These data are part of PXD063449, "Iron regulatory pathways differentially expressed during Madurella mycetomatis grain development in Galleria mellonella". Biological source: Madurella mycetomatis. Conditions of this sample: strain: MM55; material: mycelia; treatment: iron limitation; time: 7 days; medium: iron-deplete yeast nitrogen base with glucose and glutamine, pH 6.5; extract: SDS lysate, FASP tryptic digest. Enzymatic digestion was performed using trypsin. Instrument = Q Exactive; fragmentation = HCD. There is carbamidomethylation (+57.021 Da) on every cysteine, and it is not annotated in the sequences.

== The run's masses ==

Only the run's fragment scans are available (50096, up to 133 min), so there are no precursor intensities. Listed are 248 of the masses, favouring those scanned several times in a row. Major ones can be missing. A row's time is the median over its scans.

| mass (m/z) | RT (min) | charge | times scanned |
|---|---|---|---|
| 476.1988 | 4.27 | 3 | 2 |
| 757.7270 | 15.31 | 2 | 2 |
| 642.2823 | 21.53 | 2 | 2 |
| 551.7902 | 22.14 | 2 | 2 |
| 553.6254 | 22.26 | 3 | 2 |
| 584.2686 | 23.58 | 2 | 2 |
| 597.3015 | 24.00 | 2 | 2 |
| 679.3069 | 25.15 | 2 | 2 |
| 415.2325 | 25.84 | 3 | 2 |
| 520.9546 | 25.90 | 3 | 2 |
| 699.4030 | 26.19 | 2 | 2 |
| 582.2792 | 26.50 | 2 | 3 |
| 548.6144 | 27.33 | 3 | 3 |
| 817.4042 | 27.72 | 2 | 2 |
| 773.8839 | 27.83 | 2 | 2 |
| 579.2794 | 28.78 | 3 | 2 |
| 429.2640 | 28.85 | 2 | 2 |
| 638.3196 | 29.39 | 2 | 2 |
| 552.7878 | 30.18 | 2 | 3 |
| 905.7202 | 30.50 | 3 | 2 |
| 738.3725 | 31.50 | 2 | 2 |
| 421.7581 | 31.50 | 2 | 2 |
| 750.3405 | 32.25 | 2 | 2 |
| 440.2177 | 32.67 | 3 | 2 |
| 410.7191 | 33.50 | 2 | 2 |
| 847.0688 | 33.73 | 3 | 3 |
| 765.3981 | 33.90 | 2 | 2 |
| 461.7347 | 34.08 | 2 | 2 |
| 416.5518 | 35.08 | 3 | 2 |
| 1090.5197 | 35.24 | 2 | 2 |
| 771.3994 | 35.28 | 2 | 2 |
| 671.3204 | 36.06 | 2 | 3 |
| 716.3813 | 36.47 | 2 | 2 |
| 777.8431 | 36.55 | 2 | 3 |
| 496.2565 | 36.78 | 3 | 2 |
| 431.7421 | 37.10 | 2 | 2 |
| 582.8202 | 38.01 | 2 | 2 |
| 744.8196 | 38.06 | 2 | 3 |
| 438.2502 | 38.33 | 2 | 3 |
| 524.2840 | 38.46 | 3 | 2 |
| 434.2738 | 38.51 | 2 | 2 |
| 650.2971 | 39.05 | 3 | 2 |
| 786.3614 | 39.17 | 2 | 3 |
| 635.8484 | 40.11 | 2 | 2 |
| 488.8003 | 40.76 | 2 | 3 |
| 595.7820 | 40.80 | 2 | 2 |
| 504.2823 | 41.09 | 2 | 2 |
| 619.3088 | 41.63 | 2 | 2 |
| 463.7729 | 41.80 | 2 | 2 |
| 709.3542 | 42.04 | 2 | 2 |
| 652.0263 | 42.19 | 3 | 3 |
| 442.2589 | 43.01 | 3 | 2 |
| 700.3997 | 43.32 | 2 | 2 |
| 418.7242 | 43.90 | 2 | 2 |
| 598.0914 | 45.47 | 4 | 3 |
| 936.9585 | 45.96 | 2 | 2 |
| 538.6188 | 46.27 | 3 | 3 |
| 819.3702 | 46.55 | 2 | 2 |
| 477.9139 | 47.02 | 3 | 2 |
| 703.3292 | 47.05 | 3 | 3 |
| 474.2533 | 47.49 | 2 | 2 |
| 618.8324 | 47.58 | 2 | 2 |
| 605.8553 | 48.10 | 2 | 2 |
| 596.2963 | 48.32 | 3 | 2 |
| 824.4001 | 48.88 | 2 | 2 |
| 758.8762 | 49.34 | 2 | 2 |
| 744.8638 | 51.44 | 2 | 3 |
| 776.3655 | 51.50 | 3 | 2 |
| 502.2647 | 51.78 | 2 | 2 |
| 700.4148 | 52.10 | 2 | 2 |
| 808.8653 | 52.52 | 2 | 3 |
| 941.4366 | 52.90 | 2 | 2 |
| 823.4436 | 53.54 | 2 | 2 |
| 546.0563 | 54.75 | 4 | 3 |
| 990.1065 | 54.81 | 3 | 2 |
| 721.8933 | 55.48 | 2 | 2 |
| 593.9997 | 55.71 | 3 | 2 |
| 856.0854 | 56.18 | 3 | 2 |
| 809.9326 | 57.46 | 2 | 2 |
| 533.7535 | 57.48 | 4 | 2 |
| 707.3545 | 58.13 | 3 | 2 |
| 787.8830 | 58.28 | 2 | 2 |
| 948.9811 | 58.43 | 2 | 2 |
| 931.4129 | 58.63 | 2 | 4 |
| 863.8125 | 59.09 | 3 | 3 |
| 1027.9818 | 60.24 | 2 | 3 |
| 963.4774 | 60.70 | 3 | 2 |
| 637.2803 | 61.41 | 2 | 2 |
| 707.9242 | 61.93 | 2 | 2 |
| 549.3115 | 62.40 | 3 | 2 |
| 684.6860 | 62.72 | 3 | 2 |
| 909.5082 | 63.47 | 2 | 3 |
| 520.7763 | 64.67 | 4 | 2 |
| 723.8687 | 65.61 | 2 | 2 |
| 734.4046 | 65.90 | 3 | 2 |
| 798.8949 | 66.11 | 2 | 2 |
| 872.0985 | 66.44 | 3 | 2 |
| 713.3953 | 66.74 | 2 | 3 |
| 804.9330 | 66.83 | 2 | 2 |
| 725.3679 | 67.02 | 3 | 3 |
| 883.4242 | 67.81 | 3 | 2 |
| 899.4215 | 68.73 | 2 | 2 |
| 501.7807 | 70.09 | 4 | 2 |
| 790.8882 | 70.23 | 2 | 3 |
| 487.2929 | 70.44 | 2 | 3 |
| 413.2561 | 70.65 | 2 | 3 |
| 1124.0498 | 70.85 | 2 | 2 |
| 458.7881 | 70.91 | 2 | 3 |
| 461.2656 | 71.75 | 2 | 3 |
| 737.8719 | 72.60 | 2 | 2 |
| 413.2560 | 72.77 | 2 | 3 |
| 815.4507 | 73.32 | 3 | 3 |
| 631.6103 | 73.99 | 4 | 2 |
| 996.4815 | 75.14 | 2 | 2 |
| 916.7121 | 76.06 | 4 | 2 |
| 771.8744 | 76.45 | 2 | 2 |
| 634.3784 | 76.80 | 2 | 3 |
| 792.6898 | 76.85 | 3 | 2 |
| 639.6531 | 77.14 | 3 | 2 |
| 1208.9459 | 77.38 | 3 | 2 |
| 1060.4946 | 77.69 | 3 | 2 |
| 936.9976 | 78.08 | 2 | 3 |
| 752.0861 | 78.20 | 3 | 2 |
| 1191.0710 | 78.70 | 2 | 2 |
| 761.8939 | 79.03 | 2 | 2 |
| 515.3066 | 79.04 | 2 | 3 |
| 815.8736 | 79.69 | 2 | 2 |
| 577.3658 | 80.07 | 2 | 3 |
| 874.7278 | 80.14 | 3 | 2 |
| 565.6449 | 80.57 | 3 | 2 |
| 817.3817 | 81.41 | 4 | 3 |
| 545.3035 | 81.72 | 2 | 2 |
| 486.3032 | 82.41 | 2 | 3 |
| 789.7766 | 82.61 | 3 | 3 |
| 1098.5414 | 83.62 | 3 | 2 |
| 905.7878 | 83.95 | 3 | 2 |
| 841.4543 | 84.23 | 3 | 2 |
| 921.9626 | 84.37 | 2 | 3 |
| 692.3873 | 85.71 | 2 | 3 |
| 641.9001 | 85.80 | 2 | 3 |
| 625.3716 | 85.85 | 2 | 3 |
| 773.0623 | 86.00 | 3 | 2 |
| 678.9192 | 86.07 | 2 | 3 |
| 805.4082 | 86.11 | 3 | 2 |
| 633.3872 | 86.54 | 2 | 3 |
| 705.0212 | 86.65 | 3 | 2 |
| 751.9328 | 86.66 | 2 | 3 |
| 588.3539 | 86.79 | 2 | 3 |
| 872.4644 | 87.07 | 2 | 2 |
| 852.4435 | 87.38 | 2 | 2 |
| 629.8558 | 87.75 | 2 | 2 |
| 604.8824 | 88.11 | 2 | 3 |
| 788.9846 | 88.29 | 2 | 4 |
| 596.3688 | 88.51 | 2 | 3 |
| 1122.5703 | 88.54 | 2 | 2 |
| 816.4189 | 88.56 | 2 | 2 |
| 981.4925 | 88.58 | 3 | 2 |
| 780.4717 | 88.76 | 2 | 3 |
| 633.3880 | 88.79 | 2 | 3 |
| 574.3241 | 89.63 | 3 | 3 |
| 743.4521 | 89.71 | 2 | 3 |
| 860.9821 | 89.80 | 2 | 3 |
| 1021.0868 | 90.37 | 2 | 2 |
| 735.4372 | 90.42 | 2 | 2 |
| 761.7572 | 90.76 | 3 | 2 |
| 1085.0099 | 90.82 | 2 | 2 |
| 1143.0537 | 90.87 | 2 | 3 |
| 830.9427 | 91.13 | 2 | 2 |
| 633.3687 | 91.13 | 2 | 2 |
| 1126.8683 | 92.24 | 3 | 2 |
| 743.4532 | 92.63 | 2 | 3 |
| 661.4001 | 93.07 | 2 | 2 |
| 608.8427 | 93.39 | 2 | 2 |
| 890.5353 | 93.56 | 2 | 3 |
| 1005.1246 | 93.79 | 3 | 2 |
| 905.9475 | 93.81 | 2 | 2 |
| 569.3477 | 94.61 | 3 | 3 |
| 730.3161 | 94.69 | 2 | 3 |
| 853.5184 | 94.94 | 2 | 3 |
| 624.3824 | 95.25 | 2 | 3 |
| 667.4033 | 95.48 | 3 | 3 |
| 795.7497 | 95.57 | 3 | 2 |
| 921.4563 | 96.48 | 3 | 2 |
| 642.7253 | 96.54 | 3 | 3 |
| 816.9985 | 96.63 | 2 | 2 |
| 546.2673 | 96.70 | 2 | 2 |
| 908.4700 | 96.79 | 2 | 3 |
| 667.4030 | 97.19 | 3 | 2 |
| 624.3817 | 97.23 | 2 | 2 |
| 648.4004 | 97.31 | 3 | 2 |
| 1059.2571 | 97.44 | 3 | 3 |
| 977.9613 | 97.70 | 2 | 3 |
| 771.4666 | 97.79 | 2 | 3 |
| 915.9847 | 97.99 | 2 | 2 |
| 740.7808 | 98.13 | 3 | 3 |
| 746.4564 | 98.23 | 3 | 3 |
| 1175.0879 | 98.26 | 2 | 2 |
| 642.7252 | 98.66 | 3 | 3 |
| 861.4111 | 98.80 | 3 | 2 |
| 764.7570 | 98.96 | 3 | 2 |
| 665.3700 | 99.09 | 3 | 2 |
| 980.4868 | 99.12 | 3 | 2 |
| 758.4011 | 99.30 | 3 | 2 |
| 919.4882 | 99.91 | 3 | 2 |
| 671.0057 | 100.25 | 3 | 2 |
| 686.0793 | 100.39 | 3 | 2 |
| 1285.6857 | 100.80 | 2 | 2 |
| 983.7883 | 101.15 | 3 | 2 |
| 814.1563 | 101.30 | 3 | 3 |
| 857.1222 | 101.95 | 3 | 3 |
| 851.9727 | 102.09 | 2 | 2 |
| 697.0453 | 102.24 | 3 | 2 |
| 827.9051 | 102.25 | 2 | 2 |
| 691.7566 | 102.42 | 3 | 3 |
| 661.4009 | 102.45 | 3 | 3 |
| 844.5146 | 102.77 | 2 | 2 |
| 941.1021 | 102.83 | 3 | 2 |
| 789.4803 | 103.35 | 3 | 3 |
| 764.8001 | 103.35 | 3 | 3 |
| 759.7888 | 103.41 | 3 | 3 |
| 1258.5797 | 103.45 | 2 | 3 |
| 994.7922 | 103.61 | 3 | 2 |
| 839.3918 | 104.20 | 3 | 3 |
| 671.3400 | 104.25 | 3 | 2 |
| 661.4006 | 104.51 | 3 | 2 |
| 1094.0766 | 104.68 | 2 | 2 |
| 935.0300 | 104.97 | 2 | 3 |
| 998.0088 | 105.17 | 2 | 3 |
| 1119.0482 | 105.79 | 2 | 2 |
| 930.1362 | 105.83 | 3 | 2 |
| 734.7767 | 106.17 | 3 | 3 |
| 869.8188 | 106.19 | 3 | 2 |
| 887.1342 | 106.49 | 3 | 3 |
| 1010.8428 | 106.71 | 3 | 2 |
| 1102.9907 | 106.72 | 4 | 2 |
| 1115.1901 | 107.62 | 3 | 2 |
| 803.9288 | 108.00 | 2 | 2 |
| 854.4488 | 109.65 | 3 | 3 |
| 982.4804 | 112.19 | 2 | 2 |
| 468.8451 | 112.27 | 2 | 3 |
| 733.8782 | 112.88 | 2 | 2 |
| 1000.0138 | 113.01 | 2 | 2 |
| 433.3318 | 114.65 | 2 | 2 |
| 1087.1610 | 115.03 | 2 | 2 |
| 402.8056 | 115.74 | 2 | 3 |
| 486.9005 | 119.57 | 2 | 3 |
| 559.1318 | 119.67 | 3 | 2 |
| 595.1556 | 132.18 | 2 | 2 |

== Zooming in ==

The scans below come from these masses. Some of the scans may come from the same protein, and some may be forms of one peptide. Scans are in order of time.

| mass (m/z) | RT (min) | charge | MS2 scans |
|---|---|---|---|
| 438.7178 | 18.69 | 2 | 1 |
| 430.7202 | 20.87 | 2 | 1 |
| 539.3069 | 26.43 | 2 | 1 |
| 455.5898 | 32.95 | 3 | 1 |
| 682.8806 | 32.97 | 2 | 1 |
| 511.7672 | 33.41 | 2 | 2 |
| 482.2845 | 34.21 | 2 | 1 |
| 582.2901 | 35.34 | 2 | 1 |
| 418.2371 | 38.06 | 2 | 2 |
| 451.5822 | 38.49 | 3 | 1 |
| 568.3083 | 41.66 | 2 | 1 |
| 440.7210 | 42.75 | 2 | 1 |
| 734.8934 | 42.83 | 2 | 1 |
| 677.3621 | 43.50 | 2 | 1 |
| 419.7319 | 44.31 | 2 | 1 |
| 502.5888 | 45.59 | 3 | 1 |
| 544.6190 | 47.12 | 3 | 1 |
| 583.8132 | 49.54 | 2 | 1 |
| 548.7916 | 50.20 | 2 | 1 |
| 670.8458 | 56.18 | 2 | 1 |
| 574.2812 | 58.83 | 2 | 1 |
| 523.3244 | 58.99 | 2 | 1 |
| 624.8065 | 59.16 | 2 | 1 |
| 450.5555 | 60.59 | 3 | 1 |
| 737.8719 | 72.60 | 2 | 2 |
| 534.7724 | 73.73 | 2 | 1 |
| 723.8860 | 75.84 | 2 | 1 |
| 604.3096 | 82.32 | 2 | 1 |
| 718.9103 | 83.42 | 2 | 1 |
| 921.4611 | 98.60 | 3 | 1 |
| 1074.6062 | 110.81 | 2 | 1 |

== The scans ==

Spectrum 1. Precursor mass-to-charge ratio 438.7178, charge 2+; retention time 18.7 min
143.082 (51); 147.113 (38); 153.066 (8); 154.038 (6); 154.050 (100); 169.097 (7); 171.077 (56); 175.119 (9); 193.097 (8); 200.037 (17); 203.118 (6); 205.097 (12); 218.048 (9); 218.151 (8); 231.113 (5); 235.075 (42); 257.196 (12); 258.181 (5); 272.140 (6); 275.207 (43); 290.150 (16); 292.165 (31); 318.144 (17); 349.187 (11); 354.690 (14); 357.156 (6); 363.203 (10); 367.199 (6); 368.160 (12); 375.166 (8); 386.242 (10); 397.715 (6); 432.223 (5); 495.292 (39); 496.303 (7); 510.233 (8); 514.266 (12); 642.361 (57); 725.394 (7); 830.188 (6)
Best hit: SM[Oxidation]FGYKK
Estimated probability: 95%
Alternative assignments: none found
Identified fragments: 147.113 -> y1, 171.077 -> b2-CH4SO, 235.075 -> b2, 257.196 -> y2-H2O, 258.181 -> y2-NH3, 275.207 -> y2, 318.144 -> b3-CH4SO, 349.187 -> int(GYK), 357.156 -> b6-NH3^2+, 368.160 -> int(FGY), 375.166 -> b4-CH4SO, 495.292 -> y4, 642.361 -> y5, 725.394 -> y6-CH4SO

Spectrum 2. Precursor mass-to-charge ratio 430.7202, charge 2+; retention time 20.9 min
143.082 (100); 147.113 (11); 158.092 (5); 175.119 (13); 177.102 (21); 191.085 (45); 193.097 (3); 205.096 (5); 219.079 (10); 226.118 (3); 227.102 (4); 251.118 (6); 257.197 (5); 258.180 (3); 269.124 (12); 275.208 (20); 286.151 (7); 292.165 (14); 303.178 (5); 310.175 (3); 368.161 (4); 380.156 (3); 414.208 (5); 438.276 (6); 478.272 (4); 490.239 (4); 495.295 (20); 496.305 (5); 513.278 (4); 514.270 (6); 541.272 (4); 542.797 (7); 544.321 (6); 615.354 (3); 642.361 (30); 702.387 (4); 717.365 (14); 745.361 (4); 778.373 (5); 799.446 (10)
Relative to scan 1, the neutral mass is about 16.00 Da lighter. Shared peaks include that scan's y1, y2, y4 and y5. Shifted by that mass: that scan's b2 to 219.079.
Best hit: SMFGYKK
Estimated probability: 99%
Alternative assignments: none found
Identified fragments: 147.113 -> y1, 191.085 -> a2, 219.079 -> b2, 257.197 -> y2-H2O, 258.180 -> y2-NH3, 275.208 -> y2, 368.161 -> int(FGY), 438.276 -> y3, 478.272 -> y4-NH3, 495.295 -> y4, 642.361 -> y5

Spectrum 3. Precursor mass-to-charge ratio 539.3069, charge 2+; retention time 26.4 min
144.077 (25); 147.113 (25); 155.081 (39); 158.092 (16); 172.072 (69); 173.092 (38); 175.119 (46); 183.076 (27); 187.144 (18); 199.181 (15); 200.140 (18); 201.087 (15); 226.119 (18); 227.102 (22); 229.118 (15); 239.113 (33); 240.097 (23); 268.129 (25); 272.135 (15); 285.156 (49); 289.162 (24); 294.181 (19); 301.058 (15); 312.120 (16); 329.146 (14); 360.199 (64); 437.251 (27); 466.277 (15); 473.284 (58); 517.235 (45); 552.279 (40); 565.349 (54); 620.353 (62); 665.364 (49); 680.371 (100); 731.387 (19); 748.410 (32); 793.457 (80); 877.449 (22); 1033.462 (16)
Best hit: NGLIDVYRK
Estimated probability: 99%
Alternative assignments: none found
Identified fragments: 144.077 -> a2, 147.113 -> y1, 172.072 -> b2, 268.129 -> b3-NH3, 285.156 -> b3, 466.277 -> y3, 473.284 -> y8-H2O^2+, 565.349 -> y4, 680.371 -> y5, 793.457 -> y6

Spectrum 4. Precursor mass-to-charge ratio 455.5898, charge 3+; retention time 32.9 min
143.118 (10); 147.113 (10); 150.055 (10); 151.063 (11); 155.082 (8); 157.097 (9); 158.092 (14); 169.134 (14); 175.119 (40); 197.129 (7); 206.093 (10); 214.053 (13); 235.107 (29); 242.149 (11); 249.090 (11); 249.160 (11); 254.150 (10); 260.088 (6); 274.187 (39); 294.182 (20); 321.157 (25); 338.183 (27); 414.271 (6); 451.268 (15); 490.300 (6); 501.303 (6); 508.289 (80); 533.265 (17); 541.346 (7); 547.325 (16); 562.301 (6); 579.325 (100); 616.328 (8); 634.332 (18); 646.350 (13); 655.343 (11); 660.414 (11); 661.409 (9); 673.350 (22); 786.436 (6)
Best hit: KTLASDGIAGLYR
Estimated probability: 99%
Alternative assignments: none found
Identified fragments: 158.092 -> y1-NH3, 175.119 -> y1, 242.149 -> b5-H2O^2+, 260.088 -> int(SDG), 321.157 -> y2-NH3, 338.183 -> y2, 414.271 -> b4, 451.268 -> y3, 501.303 -> b5, 508.289 -> y4, 562.301 -> y5-NH3, 579.325 -> y5, 616.328 -> b6, 655.343 -> b7-H2O, 673.350 -> b7, 786.436 -> b8

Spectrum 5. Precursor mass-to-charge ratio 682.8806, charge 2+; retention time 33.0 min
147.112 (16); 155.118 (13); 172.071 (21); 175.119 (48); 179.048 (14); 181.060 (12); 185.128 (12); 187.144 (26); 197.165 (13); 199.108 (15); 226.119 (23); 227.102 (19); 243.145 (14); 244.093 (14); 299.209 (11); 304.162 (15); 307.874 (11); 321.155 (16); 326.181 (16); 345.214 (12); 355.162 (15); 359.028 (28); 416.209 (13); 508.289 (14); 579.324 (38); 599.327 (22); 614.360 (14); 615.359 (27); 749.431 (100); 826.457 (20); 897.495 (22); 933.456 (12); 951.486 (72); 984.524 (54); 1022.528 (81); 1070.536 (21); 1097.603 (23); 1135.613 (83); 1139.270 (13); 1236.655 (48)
Same neutral mass as scan 4, at another charge and at about the same time. The peaks in common include scan 4's y1, y4 and y5.
Best hit: KTLASDGIAGLYR
Estimated probability: 99%
Alternative assignments: none found
Identified fragments: 175.119 -> y1, 185.128 -> int(LA), 321.155 -> y2-NH3, 508.289 -> y4, 579.324 -> y5, 749.431 -> y7, 951.486 -> y9, 1022.528 -> y10, 1135.613 -> y11, 1236.655 -> y12

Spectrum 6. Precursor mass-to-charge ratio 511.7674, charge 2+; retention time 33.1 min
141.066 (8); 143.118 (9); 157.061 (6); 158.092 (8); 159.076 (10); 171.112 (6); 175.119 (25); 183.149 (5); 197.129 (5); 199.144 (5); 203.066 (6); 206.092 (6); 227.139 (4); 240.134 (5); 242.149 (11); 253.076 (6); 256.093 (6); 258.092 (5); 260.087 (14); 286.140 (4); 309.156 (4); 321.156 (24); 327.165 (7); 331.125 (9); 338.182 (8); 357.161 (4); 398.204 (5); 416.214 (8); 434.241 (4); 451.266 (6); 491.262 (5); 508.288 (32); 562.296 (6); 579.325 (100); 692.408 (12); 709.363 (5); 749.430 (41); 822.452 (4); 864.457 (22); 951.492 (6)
Compared with scan 5, this peptide measures about 342.23 Da lighter. Shared peaks include scan 5's y1, y4, y5, y7 and y9.
Best hit: ASDGIAGLYR
Estimated probability: 99%
Alternative assignments: none found
Identified fragments: 141.066 -> b2-H2O, 143.118 -> int(GI-CO), 158.092 -> y1-NH3, 159.076 -> b2, 171.112 -> int(GI), 175.119 -> y1, 203.066 -> int(SD), 242.149 -> int(GIA), 256.093 -> b3-H2O, 260.087 -> int(SDG), 286.140 -> int(DGI), 321.156 -> y2-NH3, 331.125 -> b4, 338.182 -> y2, 434.241 -> y3-NH3, 451.266 -> y3, 491.262 -> y4-NH3, 508.288 -> y4, 562.296 -> y5-NH3, 579.325 -> y5, 692.408 -> y6, 749.430 -> y7, 864.457 -> y8, 951.492 -> y9

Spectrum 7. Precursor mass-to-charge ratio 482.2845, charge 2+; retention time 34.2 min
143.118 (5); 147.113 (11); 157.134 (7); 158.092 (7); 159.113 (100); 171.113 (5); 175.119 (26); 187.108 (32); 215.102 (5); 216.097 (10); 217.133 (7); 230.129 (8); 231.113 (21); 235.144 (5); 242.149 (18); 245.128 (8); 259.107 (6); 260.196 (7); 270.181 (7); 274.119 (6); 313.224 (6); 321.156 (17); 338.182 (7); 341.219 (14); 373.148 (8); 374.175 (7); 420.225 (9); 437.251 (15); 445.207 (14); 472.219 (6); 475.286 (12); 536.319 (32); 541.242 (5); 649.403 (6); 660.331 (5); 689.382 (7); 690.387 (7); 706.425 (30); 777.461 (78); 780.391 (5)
Best hit: SVAGIVVYR
Estimated probability: 99%
Alternative assignments: none found
Identified fragments: 143.118 -> int(VA-CO), 158.092 -> y1-NH3, 159.113 -> a2, 171.113 -> int(VA), 175.119 -> y1, 187.108 -> b2, 242.149 -> int(AGI), 270.181 -> int(GIV), 321.156 -> y2-NH3, 338.182 -> y2, 341.219 -> int(VAGI), 420.225 -> y3-NH3, 437.251 -> y3, 536.319 -> y4, 649.403 -> y5, 706.425 -> y6, 777.461 -> y7

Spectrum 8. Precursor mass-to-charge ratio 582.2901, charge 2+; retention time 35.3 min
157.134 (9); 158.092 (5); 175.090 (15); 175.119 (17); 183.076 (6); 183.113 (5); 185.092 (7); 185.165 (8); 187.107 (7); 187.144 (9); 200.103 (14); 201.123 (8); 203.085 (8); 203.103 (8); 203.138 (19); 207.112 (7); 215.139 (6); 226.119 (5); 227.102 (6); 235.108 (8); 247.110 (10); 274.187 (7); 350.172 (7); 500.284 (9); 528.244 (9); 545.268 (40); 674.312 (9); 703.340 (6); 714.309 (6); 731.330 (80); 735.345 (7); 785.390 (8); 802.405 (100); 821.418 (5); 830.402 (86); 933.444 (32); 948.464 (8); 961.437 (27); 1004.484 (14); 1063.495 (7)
Best hit: RTTADEGVMAL
Estimated probability: 99%
Alternative assignments: none found
Identified fragments: 175.090 -> int(MA-CO), 185.092 -> int(TT-H2O), 203.085 -> int(MA), 203.103 -> int(TT), 203.138 -> y2, 528.244 -> b5-NH3, 545.268 -> b5, 674.312 -> b6, 703.340 -> a7, 714.309 -> b7-NH3, 731.330 -> b7, 802.405 -> a8, 830.402 -> b8, 933.444 -> a9, 961.437 -> b9

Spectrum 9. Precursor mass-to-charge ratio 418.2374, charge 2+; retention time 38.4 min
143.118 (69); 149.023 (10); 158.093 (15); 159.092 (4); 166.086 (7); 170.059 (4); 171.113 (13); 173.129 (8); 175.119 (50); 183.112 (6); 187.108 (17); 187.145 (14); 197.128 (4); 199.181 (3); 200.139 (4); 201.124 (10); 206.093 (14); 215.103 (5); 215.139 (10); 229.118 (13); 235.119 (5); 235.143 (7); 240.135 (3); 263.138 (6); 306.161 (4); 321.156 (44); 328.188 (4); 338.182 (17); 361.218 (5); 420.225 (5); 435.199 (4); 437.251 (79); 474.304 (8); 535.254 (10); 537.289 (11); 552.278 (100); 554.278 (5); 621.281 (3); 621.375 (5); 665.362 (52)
Best hit: GLIDVYR
Estimated probability: 99%
Alternative assignments: none found
Identified fragments: 143.118 -> a2, 158.093 -> y1-NH3, 171.113 -> b2, 175.119 -> y1, 187.108 -> int(DV-CO), 201.124 -> int(ID-CO), 215.103 -> int(DV), 229.118 -> int(ID), 235.143 -> int(VY-CO), 263.138 -> int(VY), 321.156 -> y2-NH3, 328.188 -> int(IDV), 338.182 -> y2, 420.225 -> y3-NH3, 437.251 -> y3, 535.254 -> y4-NH3, 552.278 -> y4, 665.362 -> y5

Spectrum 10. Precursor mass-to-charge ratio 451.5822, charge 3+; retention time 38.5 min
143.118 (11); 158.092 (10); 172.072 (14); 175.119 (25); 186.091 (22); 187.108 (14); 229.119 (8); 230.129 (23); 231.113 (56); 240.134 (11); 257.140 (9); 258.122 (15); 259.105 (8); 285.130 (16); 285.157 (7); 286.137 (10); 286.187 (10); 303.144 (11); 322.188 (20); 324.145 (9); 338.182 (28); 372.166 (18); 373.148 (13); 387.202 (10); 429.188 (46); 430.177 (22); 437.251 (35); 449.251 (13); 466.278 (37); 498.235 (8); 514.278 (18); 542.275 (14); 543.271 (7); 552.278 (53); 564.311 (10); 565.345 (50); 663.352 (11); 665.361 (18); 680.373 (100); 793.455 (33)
Relative to scan 3, the neutral mass is about 275.13 Da heavier. The peaks in common include scan 3's y3, y4, y5 and y6.
Best hit: QFNGLIDVYRK
Estimated probability: 90%
Alternative assignments: none found
Identified fragments: 172.072 -> int(NG), 229.119 -> int(ID), 258.122 -> b2-H2O, 259.105 -> b2-NH3, 285.157 -> int(NGL), 286.187 -> y2-NH3, 372.166 -> b3-H2O, 373.148 -> b3-NH3, 429.188 -> b4-H2O, 430.177 -> b4-NH3, 449.251 -> y3-NH3, 466.278 -> y3, 542.275 -> b5-H2O, 565.345 -> y4, 663.352 -> y5-NH3, 680.373 -> y5, 793.455 -> y6

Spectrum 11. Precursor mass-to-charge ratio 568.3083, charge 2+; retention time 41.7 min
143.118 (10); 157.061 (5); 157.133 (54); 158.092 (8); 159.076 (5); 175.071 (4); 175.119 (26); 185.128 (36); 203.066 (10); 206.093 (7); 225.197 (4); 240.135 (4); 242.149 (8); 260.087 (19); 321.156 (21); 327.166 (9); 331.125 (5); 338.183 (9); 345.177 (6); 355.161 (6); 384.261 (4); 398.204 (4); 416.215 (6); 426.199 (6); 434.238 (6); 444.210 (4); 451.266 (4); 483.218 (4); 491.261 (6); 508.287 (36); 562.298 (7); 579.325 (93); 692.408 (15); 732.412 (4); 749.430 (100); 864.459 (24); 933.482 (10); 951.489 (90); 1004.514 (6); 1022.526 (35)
Against scan 6, the neutral mass is about 113.08 Da heavier. The peaks in common include that scan's y2, y3, y4, y5, y6, y7, y8 and y9. Moved by the same mass: that scan's b4 to 444.210 (b5 here).
Best hit: LASDGIAGLYR
Estimated probability: 99%
Alternative assignments: none found
Identified fragments: 157.133 -> a2, 158.092 -> y1-NH3, 159.076 -> int(AS), 175.071 -> int(SD-CO), 175.119 -> y1, 185.128 -> b2, 203.066 -> int(SD), 242.149 -> int(GIA), 260.087 -> int(SDG), 321.156 -> y2-NH3, 331.125 -> int(ASDG), 338.183 -> y2, 416.215 -> a5, 426.199 -> b5-H2O, 434.238 -> y3-NH3, 444.210 -> b5, 451.266 -> y3, 491.261 -> y4-NH3, 508.287 -> y4, 562.298 -> y5-NH3, 579.325 -> y5, 692.408 -> y6, 749.430 -> y7, 864.459 -> y8, 933.482 -> y9-H2O, 951.489 -> y9, 1004.514 -> y10-H2O, 1022.526 -> y10

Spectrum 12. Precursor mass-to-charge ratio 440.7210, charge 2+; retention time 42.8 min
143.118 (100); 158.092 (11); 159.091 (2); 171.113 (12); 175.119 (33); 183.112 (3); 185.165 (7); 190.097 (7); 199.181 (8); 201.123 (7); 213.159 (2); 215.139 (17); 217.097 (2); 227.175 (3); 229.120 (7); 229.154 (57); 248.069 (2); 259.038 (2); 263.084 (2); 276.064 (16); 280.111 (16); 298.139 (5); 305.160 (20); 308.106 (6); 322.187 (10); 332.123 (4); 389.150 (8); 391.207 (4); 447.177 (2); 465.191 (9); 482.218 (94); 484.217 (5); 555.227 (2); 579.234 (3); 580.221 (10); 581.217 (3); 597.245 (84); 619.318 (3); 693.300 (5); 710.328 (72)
Best hit: GIIDCFR
Estimated probability: 99%
Alternative assignments: none found
Identified fragments: 143.118 -> a2, 158.092 -> y1-NH3, 171.113 -> b2, 175.119 -> y1, 199.181 -> int(II-CO), 201.123 -> int(ID-CO), 227.175 -> int(II), 229.120 -> int(ID), 248.069 -> int(DC-CO), 276.064 -> int(DC), 280.111 -> int(CF-CO), 305.160 -> y2-NH3, 308.106 -> int(CF), 322.187 -> y2, 389.150 -> int(IDC), 465.191 -> y3-NH3, 482.218 -> y3, 579.234 -> y4-H2O, 580.221 -> y4-NH3, 597.245 -> y4, 693.300 -> y5-NH3, 710.328 -> y5

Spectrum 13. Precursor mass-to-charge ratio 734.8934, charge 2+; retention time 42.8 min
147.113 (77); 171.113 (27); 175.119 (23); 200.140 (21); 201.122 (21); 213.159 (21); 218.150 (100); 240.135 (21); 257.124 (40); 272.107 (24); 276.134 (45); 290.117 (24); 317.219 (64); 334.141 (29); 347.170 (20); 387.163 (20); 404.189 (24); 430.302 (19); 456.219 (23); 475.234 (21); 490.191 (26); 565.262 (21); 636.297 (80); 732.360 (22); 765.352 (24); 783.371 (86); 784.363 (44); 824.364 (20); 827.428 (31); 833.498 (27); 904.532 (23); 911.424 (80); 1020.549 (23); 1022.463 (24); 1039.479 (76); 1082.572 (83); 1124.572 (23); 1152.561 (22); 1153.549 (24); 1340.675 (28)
Best hit: KSSFDAFQQIVAK
Estimated probability: 99%
Alternative assignments: none found
Identified fragments: 147.113 -> y1, 171.113 -> int(VA), 200.140 -> y2-H2O, 201.122 -> y2-NH3, 213.159 -> int(IV), 218.150 -> y2, 257.124 -> int(QQ), 276.134 -> int(FQ), 317.219 -> y3, 334.141 -> int(FDA), 347.170 -> int(AFQ), 430.302 -> y4, 456.219 -> b8^2+, 475.234 -> int(AFQQ), 565.262 -> b5, 636.297 -> b6, 765.352 -> b7-H2O, 783.371 -> b7, 833.498 -> y7, 904.532 -> y8, 911.424 -> b8, 1022.463 -> b9-NH3, 1039.479 -> b9, 1124.572 -> a10, 1152.561 -> b10, 1340.675 -> y12

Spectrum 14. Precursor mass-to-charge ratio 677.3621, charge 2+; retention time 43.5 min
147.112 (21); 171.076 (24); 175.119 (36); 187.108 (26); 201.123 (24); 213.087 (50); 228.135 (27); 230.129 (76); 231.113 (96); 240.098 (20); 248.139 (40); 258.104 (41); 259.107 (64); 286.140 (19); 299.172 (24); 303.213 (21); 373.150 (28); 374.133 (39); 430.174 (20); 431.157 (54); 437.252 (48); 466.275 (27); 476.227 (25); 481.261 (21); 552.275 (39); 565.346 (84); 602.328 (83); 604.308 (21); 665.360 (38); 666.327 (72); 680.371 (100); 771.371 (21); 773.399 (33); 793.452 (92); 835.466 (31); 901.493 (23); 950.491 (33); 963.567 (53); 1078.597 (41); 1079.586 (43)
Relative to scan 10, the neutral mass is about 0.98 Da heavier. The peaks in common include that scan's y3, y4, y5 and y6.
Best hit: QFN[Deamidated]GLIDVYRK
Estimated probability: 98%
Alternative assignments: none found
Identified fragments: 147.112 -> y1, 248.139 -> a2, 259.107 -> b2-NH3, 286.140 -> int(N[Deamidated]GL), 303.213 -> y2, 373.150 -> b3-H2O, 374.133 -> b3-NH3, 430.174 -> b4-H2O, 431.157 -> b4-NH3, 466.275 -> y3, 565.346 -> y4, 604.308 -> b10^2+, 680.371 -> y5, 771.371 -> b7-H2O, 793.452 -> y6, 963.567 -> y8, 1078.597 -> y9

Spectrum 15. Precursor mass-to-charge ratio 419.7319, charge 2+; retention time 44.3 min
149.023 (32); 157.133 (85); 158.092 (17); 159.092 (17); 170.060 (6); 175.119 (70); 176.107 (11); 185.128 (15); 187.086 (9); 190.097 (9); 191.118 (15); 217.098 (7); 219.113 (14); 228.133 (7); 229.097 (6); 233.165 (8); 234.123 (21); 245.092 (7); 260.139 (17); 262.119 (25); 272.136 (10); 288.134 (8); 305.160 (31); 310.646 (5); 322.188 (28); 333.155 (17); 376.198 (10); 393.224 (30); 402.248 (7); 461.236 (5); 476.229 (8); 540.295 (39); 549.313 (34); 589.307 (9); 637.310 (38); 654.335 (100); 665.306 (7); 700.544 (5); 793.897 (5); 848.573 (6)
Best hit: ALNFAFR
Estimated probability: 99%
Alternative assignments: none found
Identified fragments: 157.133 -> a2, 158.092 -> y1-NH3, 175.119 -> y1, 185.128 -> b2, 191.118 -> int(FA-CO), 219.113 -> int(FA), 228.133 -> int(LN), 234.123 -> int(NF-CO), 262.119 -> int(NF), 305.160 -> y2-NH3, 322.188 -> y2, 333.155 -> int(NFA), 376.198 -> y3-NH3, 393.224 -> y3, 540.295 -> y4, 637.310 -> y5-NH3, 654.335 -> y5

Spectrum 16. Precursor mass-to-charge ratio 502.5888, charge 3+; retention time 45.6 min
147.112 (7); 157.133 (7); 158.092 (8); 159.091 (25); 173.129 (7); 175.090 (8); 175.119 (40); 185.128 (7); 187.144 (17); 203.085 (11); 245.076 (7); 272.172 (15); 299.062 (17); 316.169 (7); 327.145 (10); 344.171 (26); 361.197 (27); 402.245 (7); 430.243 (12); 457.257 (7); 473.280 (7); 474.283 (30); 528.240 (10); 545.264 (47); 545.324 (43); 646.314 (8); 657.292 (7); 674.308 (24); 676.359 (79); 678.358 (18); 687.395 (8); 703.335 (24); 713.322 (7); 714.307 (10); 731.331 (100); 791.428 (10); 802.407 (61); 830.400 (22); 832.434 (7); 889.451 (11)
Against scan 8, this peptide measures about 342.18 Da heavier. The peaks in common include scan 8's b5, b6, b7 and b8. Moved by the same mass: scan 8's y2 to 545.324 (y4 here).
Best hit: RTTADEGVMALWR
Estimated probability: 99%
Alternative assignments: none found
Identified fragments: 157.133 -> int(AL-CO), 158.092 -> y1-NH3, 159.091 -> imm(W), 175.090 -> int(MA-CO), 175.119 -> y1, 185.128 -> int(AL), 203.085 -> int(MA), 245.076 -> int(DE), 316.169 -> int(MAL), 344.171 -> y2-NH3, 361.197 -> y2, 402.245 -> a4, 430.243 -> b4, 457.257 -> y3-NH3, 474.283 -> y3, 528.240 -> b5-NH3, 545.264 -> b5, 545.324 -> y4, 646.314 -> a6, 657.292 -> b6-NH3, 674.308 -> b6, 676.359 -> y5, 703.335 -> a7, 713.322 -> b7-H2O, 714.307 -> b7-NH3, 731.331 -> b7, 802.407 -> a8, 830.400 -> b8

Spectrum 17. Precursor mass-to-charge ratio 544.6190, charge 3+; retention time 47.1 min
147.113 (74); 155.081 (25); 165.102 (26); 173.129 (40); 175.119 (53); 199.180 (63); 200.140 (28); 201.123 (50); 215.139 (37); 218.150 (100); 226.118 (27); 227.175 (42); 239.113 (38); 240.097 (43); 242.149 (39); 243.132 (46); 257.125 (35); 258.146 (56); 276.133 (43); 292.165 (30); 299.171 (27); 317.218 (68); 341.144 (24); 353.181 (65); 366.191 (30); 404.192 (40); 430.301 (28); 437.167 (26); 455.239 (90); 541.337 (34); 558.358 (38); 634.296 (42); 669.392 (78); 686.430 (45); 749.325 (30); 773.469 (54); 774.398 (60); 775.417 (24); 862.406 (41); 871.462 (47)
Relative to scan 13, the neutral mass is about 163.06 Da heavier. Recurring here: scan 13's y1, y2, y3 and y4.
Best hit: YKSSFDAFQQIVAK
Estimated probability: 99%
Alternative assignments: none found
Identified fragments: 147.113 -> y1, 200.140 -> y2-H2O, 201.123 -> y2-NH3, 218.150 -> y2, 292.165 -> b2, 317.218 -> y3, 404.192 -> int(FQQ), 430.301 -> y4, 437.167 -> int(SSFD), 541.337 -> y5-NH3, 558.358 -> y5, 669.392 -> y6-NH3

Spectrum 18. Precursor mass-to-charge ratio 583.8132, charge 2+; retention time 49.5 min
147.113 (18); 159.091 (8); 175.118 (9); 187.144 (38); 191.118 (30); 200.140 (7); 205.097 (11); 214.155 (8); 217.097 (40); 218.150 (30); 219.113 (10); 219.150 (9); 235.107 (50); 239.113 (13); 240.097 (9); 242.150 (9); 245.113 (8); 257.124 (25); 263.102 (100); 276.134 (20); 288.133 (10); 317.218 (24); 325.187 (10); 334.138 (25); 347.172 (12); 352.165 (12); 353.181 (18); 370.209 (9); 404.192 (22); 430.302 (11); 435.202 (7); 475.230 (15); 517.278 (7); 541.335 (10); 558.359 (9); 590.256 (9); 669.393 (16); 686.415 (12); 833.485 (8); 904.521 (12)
Compared with scan 13, the neutral mass is about 302.16 Da lighter. The peaks in common include scan 13's y1, y2, y3, y4, y7 and y8. Shifted by that mass: scan 13's b5 to 263.102 (b2 here), b6 to 334.138 (b3 here).
Best hit: FDAFQQIVAK
Estimated probability: 99%
Alternative assignments: none found
Identified fragments: 147.113 -> y1, 191.118 -> int(AF-CO), 200.140 -> y2-H2O, 214.155 -> int(QI-CO), 218.150 -> y2, 219.113 -> int(AF), 235.107 -> a2, 242.150 -> int(QI), 257.124 -> int(QQ), 263.102 -> b2, 276.134 -> int(FQ), 317.218 -> y3, 334.138 -> b3, 347.172 -> int(AFQ), 370.209 -> int(QQI), 404.192 -> int(FQQ), 430.302 -> y4, 475.230 -> int(AFQQ), 517.278 -> int(FQQI), 541.335 -> y5-NH3, 558.359 -> y5, 669.393 -> y6-NH3, 686.415 -> y6, 833.485 -> y7, 904.521 -> y8

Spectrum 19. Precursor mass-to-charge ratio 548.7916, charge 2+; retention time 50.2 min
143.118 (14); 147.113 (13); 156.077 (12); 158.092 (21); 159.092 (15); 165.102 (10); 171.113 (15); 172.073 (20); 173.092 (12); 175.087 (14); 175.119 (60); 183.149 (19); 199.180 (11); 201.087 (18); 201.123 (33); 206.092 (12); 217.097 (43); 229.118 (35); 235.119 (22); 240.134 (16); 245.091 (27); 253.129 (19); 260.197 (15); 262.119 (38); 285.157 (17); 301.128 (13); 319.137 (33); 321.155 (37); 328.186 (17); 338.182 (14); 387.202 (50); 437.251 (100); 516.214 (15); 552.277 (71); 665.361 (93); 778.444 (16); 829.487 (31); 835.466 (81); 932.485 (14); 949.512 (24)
Against scan 9, this peptide measures about 261.11 Da heavier. Recurring here: scan 9's y1, y2, y3, y4 and y5.
Best hit: FNGLIDVYR
Estimated probability: 99%
Alternative assignments: none found
Identified fragments: 143.118 -> int(GL-CO), 158.092 -> y1-NH3, 171.113 -> int(GL), 172.073 -> int(NG), 175.119 -> y1, 201.123 -> int(ID-CO), 229.118 -> int(ID), 245.091 -> b2-NH3, 262.119 -> b2, 285.157 -> int(NGL), 301.128 -> b3-H2O, 319.137 -> b3, 321.155 -> y2-NH3, 328.186 -> int(IDV), 338.182 -> y2, 437.251 -> y3, 552.277 -> y4, 665.361 -> y5, 778.444 -> y6, 835.466 -> y7, 932.485 -> y8-NH3, 949.512 -> y8

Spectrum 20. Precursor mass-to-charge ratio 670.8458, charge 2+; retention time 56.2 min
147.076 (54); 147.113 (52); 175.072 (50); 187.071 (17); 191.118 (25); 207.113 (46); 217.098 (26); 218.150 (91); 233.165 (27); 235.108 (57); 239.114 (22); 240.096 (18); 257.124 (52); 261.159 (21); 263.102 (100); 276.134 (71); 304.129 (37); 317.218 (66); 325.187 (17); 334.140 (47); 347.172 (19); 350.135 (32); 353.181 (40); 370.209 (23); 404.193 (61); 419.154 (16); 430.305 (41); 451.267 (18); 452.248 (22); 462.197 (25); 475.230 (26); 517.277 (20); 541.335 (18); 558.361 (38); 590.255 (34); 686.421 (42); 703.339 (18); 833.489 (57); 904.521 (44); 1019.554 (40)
Compared with scan 13, this peptide measures about 128.10 Da lighter. The peaks in common include scan 13's y1, y2, y3, y4, y7 and y8.
Best hit: SSFDAFQQIVAK
Estimated probability: 99%
Alternative assignments: none found
Identified fragments: 147.076 -> a2, 147.113 -> y1, 175.072 -> b2, 187.071 -> int(DA), 207.113 -> int(SF-CO), 217.098 -> int(SF-H2O), 218.150 -> y2, 235.108 -> int(SF), 257.124 -> int(QQ), 263.102 -> int(FD), 276.134 -> int(FQ), 304.129 -> b3-H2O, 317.218 -> y3, 334.140 -> int(FDA), 347.172 -> int(AFQ), 350.135 -> int(SFD), 370.209 -> int(QQI), 404.193 -> int(FQQ), 419.154 -> b4-H2O, 430.305 -> y4, 462.197 -> int(DAFQ), 475.230 -> int(AFQQ), 517.277 -> int(FQQI), 541.335 -> y5-NH3, 558.361 -> y5, 686.421 -> y6, 833.489 -> y7, 904.521 -> y8, 1019.554 -> y9

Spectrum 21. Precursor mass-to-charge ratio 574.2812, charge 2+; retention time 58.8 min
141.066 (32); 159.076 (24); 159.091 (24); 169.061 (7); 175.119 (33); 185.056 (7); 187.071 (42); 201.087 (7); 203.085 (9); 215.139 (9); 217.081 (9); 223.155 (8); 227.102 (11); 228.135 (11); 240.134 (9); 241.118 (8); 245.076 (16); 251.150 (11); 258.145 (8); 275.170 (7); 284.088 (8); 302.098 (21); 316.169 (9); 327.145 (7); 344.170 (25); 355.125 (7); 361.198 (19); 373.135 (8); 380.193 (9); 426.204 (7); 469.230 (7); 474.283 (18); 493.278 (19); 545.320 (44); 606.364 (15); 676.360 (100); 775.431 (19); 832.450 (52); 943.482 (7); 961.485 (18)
Compared with scan 16, this peptide measures about 358.20 Da lighter. Recurring here: scan 16's y1, y2, y3, y4 and y5. Shifted by that mass: scan 16's b5 to 187.071 (b2 here), b7 to 373.135 (b4 here).
Best hit: ADEGVMALWR
Estimated probability: 99%
Alternative assignments: none found
Identified fragments: 159.076 -> a2, 159.091 -> imm(W), 169.061 -> b2-H2O, 175.119 -> y1, 187.071 -> b2, 203.085 -> int(MA), 217.081 -> int(DE-CO), 245.076 -> int(DE), 284.088 -> int(DEG-H2O), 302.098 -> int(DEG), 316.169 -> int(MAL), 344.170 -> y2-NH3, 355.125 -> b4-H2O, 361.198 -> y2, 373.135 -> b4, 474.283 -> y3, 545.320 -> y4, 676.360 -> y5, 775.431 -> y6, 832.450 -> y7, 943.482 -> y8-H2O, 961.485 -> y8

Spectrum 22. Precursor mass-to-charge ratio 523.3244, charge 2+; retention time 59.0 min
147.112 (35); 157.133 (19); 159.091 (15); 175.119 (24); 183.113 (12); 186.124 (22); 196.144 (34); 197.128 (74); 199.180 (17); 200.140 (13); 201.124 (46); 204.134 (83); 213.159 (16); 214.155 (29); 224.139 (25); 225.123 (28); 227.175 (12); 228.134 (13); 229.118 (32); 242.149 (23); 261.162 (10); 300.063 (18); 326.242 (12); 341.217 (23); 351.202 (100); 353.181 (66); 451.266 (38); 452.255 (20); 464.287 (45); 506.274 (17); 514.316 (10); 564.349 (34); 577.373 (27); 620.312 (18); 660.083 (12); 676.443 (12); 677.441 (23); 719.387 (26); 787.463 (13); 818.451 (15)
Best hit: QLQVLLFGK
Estimated probability: 99%
Alternative assignments: none found
Identified fragments: 147.112 -> y1, 186.124 -> y2-H2O, 199.180 -> int(LL-CO), 200.140 -> int(QV-CO), 204.134 -> y2, 213.159 -> int(VL), 214.155 -> a2, 224.139 -> b2-H2O, 225.123 -> b2-NH3, 227.175 -> int(LL), 228.134 -> int(QV), 242.149 -> b2, 261.162 -> int(LF), 326.242 -> int(VLL), 341.217 -> int(LQV), 351.202 -> y3, 353.181 -> b3-NH3, 451.266 -> b4-H2O, 452.255 -> b4-NH3, 464.287 -> y4, 514.316 -> p-H2O^2+, 564.349 -> b5-H2O, 577.373 -> y5, 676.443 -> y6, 677.441 -> b6-H2O, 787.463 -> y7-NH3

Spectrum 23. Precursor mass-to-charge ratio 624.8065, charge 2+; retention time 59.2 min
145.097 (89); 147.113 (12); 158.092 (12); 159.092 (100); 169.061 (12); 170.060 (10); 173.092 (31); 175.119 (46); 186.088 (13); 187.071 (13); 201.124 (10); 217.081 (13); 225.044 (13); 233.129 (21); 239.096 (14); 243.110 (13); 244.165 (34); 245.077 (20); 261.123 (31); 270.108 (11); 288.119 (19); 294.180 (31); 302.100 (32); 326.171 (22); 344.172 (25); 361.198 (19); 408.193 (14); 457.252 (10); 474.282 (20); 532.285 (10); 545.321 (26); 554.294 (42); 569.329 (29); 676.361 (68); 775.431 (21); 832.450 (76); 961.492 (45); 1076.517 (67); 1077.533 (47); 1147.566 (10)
Relative to scan 21, this peptide measures about 101.05 Da heavier. Shared peaks include that scan's y1, y2, y3, y4, y5, y6, y7 and y8. Moved by the same mass: that scan's b2 to 288.119 (b3 here).
Best hit: TADEGVMALWR
Estimated probability: 99%
Alternative assignments: none found
Identified fragments: 145.097 -> a2, 158.092 -> y1-NH3, 159.092 -> imm(W), 173.092 -> b2, 175.119 -> y1, 187.071 -> int(AD), 217.081 -> int(DE-CO), 245.077 -> int(DE), 270.108 -> b3-H2O, 288.119 -> b3, 302.100 -> int(DEG), 344.172 -> y2-NH3, 361.198 -> y2, 457.252 -> y3-NH3, 474.282 -> y3, 545.321 -> y4, 676.361 -> y5, 775.431 -> y6, 832.450 -> y7, 961.492 -> y8, 1076.517 -> y9, 1147.566 -> y10

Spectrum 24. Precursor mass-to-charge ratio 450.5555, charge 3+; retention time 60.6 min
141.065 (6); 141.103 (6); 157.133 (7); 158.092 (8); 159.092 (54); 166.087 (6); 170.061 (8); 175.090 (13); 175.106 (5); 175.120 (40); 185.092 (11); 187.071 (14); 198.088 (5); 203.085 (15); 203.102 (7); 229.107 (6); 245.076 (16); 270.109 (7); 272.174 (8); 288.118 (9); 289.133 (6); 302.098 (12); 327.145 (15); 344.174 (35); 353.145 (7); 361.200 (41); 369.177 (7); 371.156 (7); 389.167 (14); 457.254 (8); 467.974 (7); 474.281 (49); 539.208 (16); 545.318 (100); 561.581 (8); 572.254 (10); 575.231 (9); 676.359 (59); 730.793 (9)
Compared with scan 23, this peptide measures about 101.05 Da heavier. Shared peaks include scan 23's y1, y2, y3, y4 and y5. Shifted by that mass: scan 23's b3 to 389.167 (b4 here).
Best hit: TTADEGVMALWR
Estimated probability: 99%
Alternative assignments: none found
Identified fragments: 158.092 -> y1-NH3, 159.092 -> imm(W), 175.090 -> int(MA-CO), 175.106 -> a2, 175.120 -> y1, 185.092 -> b2-H2O, 187.071 -> int(AD), 203.085 -> int(MA), 203.102 -> b2, 245.076 -> int(DE), 270.109 -> int(TAD-H2O), 288.118 -> int(TAD), 302.098 -> int(DEG), 344.174 -> y2-NH3, 361.200 -> y2, 371.156 -> b4-H2O, 389.167 -> b4, 457.254 -> y3-NH3, 474.281 -> y3, 545.318 -> y4, 575.231 -> b6, 676.359 -> y5

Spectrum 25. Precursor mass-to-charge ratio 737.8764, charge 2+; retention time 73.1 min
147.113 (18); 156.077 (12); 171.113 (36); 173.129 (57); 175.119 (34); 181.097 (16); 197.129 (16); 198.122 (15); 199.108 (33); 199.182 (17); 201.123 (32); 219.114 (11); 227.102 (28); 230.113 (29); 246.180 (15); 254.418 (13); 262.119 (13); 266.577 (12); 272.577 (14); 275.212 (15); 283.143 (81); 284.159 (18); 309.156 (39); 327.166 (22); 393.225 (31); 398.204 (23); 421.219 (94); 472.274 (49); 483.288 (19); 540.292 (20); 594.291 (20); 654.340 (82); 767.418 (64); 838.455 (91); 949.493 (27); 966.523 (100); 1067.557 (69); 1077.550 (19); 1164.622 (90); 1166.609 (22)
Compared with scan 15, this peptide measures about 636.29 Da heavier. Shared peaks include scan 15's y1, y3, y4 and y5.
Best hit: YFPTQALNFAFR
Estimated probability: 99%
Alternative assignments: none found
Identified fragments: 171.113 -> int(PT-CO), 175.119 -> y1, 181.097 -> int(PT-H2O), 199.108 -> int(PT), 219.114 -> int(FA), 230.113 -> int(TQ), 262.119 -> int(NF), 283.143 -> a2, 309.156 -> int(PTQ-H2O), 327.166 -> int(PTQ), 393.225 -> y3, 398.204 -> int(PTQA), 540.292 -> y4, 654.340 -> y5, 767.418 -> y6, 838.455 -> y7, 949.493 -> y8-NH3, 966.523 -> y8, 1067.557 -> y9, 1164.622 -> y10

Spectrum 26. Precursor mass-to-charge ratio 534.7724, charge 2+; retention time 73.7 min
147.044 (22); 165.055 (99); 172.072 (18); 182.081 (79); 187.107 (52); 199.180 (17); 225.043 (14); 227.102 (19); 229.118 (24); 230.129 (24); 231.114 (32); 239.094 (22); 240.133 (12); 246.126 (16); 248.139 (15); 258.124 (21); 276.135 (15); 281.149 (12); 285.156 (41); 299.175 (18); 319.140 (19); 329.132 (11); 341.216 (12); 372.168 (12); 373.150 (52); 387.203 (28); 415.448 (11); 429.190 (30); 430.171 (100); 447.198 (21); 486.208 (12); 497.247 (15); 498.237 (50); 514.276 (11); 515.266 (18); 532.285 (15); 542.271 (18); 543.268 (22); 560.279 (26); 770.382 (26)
Best hit: QFNGLIDVY
Estimated probability: 99%
Alternative assignments: none found
Identified fragments: 182.081 -> y1, 248.139 -> a2, 258.124 -> b2-H2O, 276.135 -> b2, 281.149 -> y2, 285.156 -> int(NGL), 319.140 -> int(FNG), 372.168 -> b3-H2O, 373.150 -> b3-NH3, 429.190 -> b4-H2O, 430.171 -> b4-NH3, 447.198 -> b4, 532.285 -> a5, 542.271 -> b5-H2O, 560.279 -> b5, 770.382 -> b7-H2O

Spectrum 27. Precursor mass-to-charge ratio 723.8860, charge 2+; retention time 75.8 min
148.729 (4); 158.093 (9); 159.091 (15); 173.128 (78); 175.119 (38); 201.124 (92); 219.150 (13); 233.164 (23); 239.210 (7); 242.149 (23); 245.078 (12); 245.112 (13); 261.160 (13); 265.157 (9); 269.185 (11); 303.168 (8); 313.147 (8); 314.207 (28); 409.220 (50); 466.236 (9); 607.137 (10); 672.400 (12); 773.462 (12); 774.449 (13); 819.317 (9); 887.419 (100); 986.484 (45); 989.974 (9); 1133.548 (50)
Best hit: SLLFVYSLDYAR
Estimated probability: 99%
Alternative assignments: none found
Identified fragments: 158.093 -> y1-NH3, 173.128 -> a2, 175.119 -> y1, 201.124 -> b2, 233.164 -> int(LF-CO), 261.160 -> int(LF), 314.207 -> b3, 409.220 -> y3, 887.419 -> y7, 986.484 -> y8, 1133.548 -> y9

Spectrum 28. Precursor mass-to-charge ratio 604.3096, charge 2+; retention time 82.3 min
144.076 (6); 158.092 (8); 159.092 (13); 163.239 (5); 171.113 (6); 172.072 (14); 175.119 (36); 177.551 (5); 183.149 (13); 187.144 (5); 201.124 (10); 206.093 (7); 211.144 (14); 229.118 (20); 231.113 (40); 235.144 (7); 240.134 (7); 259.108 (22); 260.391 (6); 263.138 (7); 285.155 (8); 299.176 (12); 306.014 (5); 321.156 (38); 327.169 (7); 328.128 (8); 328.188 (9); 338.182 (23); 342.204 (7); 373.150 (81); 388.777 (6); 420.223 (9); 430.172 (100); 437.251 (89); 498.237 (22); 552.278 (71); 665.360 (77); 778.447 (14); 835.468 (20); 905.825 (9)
Compared with scan 19, the neutral mass is about 111.04 Da heavier. The peaks in common include that scan's y1, y2, y3, y4, y5, y6 and y7. Moved by the same mass: scan 19's b2 to 373.150 (b3 here), b3 to 430.172 (b4 here).
Best hit: [Gln->pyro-Glu]-QFNGLIDVYR
Estimated probability: 99%
Alternative assignments: none found
Identified fragments: 144.076 -> int(NG-CO), 158.092 -> y1-NH3, 171.113 -> int(GL), 172.072 -> int(NG), 175.119 -> y1, 201.124 -> int(ID-CO), 229.118 -> int(ID), 231.113 -> a2, 235.144 -> int(VY-CO), 259.108 -> b2, 263.138 -> int(VY), 285.155 -> int(NGL), 321.156 -> y2-NH3, 328.188 -> int(IDV), 338.182 -> y2, 342.204 -> int(LID), 373.150 -> b3, 420.223 -> y3-NH3, 430.172 -> b4, 437.251 -> y3, 552.278 -> y4, 665.360 -> y5, 778.447 -> y6, 835.468 -> y7

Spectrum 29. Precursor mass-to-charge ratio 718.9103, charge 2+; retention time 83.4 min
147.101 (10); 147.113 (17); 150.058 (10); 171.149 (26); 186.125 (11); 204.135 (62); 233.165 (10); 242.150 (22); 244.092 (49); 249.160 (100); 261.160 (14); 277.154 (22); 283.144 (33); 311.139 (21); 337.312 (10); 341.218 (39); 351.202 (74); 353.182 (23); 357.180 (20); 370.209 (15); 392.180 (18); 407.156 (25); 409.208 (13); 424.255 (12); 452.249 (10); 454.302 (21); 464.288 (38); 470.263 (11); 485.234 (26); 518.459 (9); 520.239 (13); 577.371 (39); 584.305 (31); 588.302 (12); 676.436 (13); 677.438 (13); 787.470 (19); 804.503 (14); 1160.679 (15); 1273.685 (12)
Compared with scan 22, the neutral mass is about 391.17 Da heavier. Shared peaks include scan 22's y1, y2, y3, y4, y5 and y6.
Best hit: IYDQLQVLLFGK
Estimated probability: 99%
Alternative assignments: none found
Identified fragments: 147.113 -> y1, 186.125 -> y2-H2O, 204.135 -> y2, 233.165 -> int(LF-CO), 242.150 -> int(QL), 244.092 -> int(DQ), 249.160 -> a2, 261.160 -> int(LF), 277.154 -> b2, 341.218 -> int(LQV), 351.202 -> y3, 357.180 -> int(DQL), 370.209 -> int(QLQ), 392.180 -> b3, 407.156 -> int(YDQ), 454.302 -> int(LQVL), 464.288 -> y4, 485.234 -> int(DQLQ), 520.239 -> b4, 577.371 -> y5, 676.436 -> y6, 787.470 -> y7-NH3, 804.503 -> y7, 1160.679 -> y10, 1273.685 -> b11-NH3

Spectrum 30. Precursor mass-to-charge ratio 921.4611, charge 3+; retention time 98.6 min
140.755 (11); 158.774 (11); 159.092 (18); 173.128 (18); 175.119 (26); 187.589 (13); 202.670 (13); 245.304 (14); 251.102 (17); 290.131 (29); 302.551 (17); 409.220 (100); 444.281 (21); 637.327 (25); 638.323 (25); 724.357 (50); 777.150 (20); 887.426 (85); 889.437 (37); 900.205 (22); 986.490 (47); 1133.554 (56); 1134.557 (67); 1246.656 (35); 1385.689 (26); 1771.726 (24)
Against scan 27, the neutral mass is about 1315.60 Da heavier. Recurring here: that scan's y1, y3, y7, y8 and y9.
Best hit: WMAGNLASGGAAGATSLLFVYSLDYAR
Estimated probability: 90%
Alternative assignments: none found
Identified fragments: 159.092 -> imm(W), 175.119 -> y1, 251.102 -> int(YS), 290.131 -> a2, 409.220 -> y3, 637.327 -> y5, 724.357 -> y6, 887.426 -> y7, 986.490 -> y8, 1133.554 -> y9, 1134.557 -> y9 13C, 1246.656 -> y10

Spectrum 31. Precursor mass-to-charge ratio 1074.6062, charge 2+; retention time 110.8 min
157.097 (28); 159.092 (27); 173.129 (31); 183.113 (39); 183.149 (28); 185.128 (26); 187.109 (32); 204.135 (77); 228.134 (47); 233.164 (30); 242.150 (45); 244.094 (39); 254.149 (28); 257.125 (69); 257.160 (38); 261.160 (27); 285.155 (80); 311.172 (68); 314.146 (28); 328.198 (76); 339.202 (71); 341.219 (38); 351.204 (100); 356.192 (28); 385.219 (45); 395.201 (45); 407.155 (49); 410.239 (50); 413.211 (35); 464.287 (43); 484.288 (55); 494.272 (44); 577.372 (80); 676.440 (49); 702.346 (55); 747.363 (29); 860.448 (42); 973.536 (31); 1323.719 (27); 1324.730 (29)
Against scan 29, the neutral mass is about 711.39 Da heavier. The peaks in common include that scan's y2, y3, y4, y5 and y6.
Best hit: GVAGAGVLSIYDQLQVLLFGK
Estimated probability: 99%
Alternative assignments: none found
Identified fragments: 157.097 -> b2, 187.109 -> y2-NH3, 204.135 -> y2, 228.134 -> b3, 257.125 -> int(AGAG), 257.160 -> a4, 285.155 -> b4, 328.198 -> a5, 341.219 -> int(LQV), 351.204 -> y3, 356.192 -> b5, 385.219 -> a6, 395.201 -> b6-H2O, 407.155 -> int(YDQ), 413.211 -> b6, 464.287 -> y4, 494.272 -> b7-H2O, 577.372 -> y5, 676.440 -> y6, 1323.719 -> y11, 1324.730 -> y11 13C

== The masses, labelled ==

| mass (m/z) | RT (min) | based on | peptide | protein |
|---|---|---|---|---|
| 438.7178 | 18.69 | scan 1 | SM[Oxidation]FGYKK | ADP/ATP translocase (A0A175W8L2) |
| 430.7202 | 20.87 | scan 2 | SMFGYKK | ADP/ATP translocase (A0A175W8L2) |
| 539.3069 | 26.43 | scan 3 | NGLIDVYRK | ADP/ATP translocase (A0A175W8L2) |
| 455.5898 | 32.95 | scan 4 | KTLASDGIAGLYR | ADP/ATP translocase (A0A175W8L2) |
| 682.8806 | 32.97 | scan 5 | KTLASDGIAGLYR | ADP/ATP translocase (A0A175W8L2) |
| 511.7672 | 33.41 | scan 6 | ASDGIAGLYR | ADP/ATP translocase (A0A175W8L2) |
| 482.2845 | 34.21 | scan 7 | SVAGIVVYR | ADP/ATP translocase (A0A175W8L2) |
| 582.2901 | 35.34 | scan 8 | RTTADEGVMAL | ADP/ATP translocase (A0A175W8L2) |
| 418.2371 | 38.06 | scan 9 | GLIDVYR | ADP/ATP translocase (A0A175W8L2) |
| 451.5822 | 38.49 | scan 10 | QFNGLIDVYRK | ADP/ATP translocase (A0A175W8L2) |
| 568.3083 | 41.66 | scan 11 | LASDGIAGLYR | ADP/ATP translocase (A0A175W8L2) |
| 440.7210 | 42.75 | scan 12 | GIIDCFR | ADP/ATP translocase (A0A175W8L2) |
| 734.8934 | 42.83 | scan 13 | KSSFDAFQQIVAK | ADP/ATP translocase (A0A175W8L2) |
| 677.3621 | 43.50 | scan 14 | QFN[Deamidated]GLIDVYRK | ADP/ATP translocase (A0A175W8L2) |
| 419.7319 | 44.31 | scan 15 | ALNFAFR | ADP/ATP translocase (A0A175W8L2) |
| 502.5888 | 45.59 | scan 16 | RTTADEGVMALWR | ADP/ATP translocase (A0A175W8L2) |
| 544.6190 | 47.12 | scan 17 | YKSSFDAFQQIVAK | ADP/ATP translocase (A0A175W8L2) |
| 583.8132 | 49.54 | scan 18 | FDAFQQIVAK | ADP/ATP translocase (A0A175W8L2) |
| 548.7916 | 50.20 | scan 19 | FNGLIDVYR | ADP/ATP translocase (A0A175W8L2) |
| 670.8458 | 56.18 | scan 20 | SSFDAFQQIVAK | ADP/ATP translocase (A0A175W8L2) |
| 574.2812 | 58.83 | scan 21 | ADEGVMALWR | ADP/ATP translocase (A0A175W8L2) |
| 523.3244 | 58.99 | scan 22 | QLQVLLFGK | ADP/ATP translocase (A0A175W8L2) |
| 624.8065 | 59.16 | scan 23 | TADEGVMALWR | ADP/ATP translocase (A0A175W8L2) |
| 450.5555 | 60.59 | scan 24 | TTADEGVMALWR | ADP/ATP translocase (A0A175W8L2) |
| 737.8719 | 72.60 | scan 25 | YFPTQALNFAFR | ADP/ATP translocase (A0A175W8L2) |
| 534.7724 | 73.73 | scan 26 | QFNGLIDVY | ADP/ATP translocase (A0A175W8L2) |
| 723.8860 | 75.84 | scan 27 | SLLFVYSLDYAR | ADP/ATP translocase (A0A175W8L2) |
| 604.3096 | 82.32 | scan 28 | [Gln->pyro-Glu]-QFNGLIDVYR | ADP/ATP translocase (A0A175W8L2) |
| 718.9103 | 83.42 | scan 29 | IYDQLQVLLFGK | ADP/ATP translocase (A0A175W8L2) |
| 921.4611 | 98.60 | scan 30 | WMAGNLASGGAAGATSLLFVYSLDYAR | ADP/ATP translocase (A0A175W8L2) |
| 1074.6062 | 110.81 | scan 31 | GVAGAGVLSIYDQLQVLLFGK | ADP/ATP translocase (A0A175W8L2) |

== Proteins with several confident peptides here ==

- Scans 1, 2, 3, 4, 5, 6, 7, 8, 9, 10, 11, 12, 13, 14, 15, 16, 17, 18, 19, 20, 21, 22, 23, 24, 25, 26, 27, 28, 29, 30 and 31: 28 peptides of ADP/ATP translocase (MMYC01_202288, A0A175W8L2). These scans cover residues 62-81, 90-101, 106-112, 120-146, 163-185, 190-198, 259-272 and 289-309 of its 316 residues.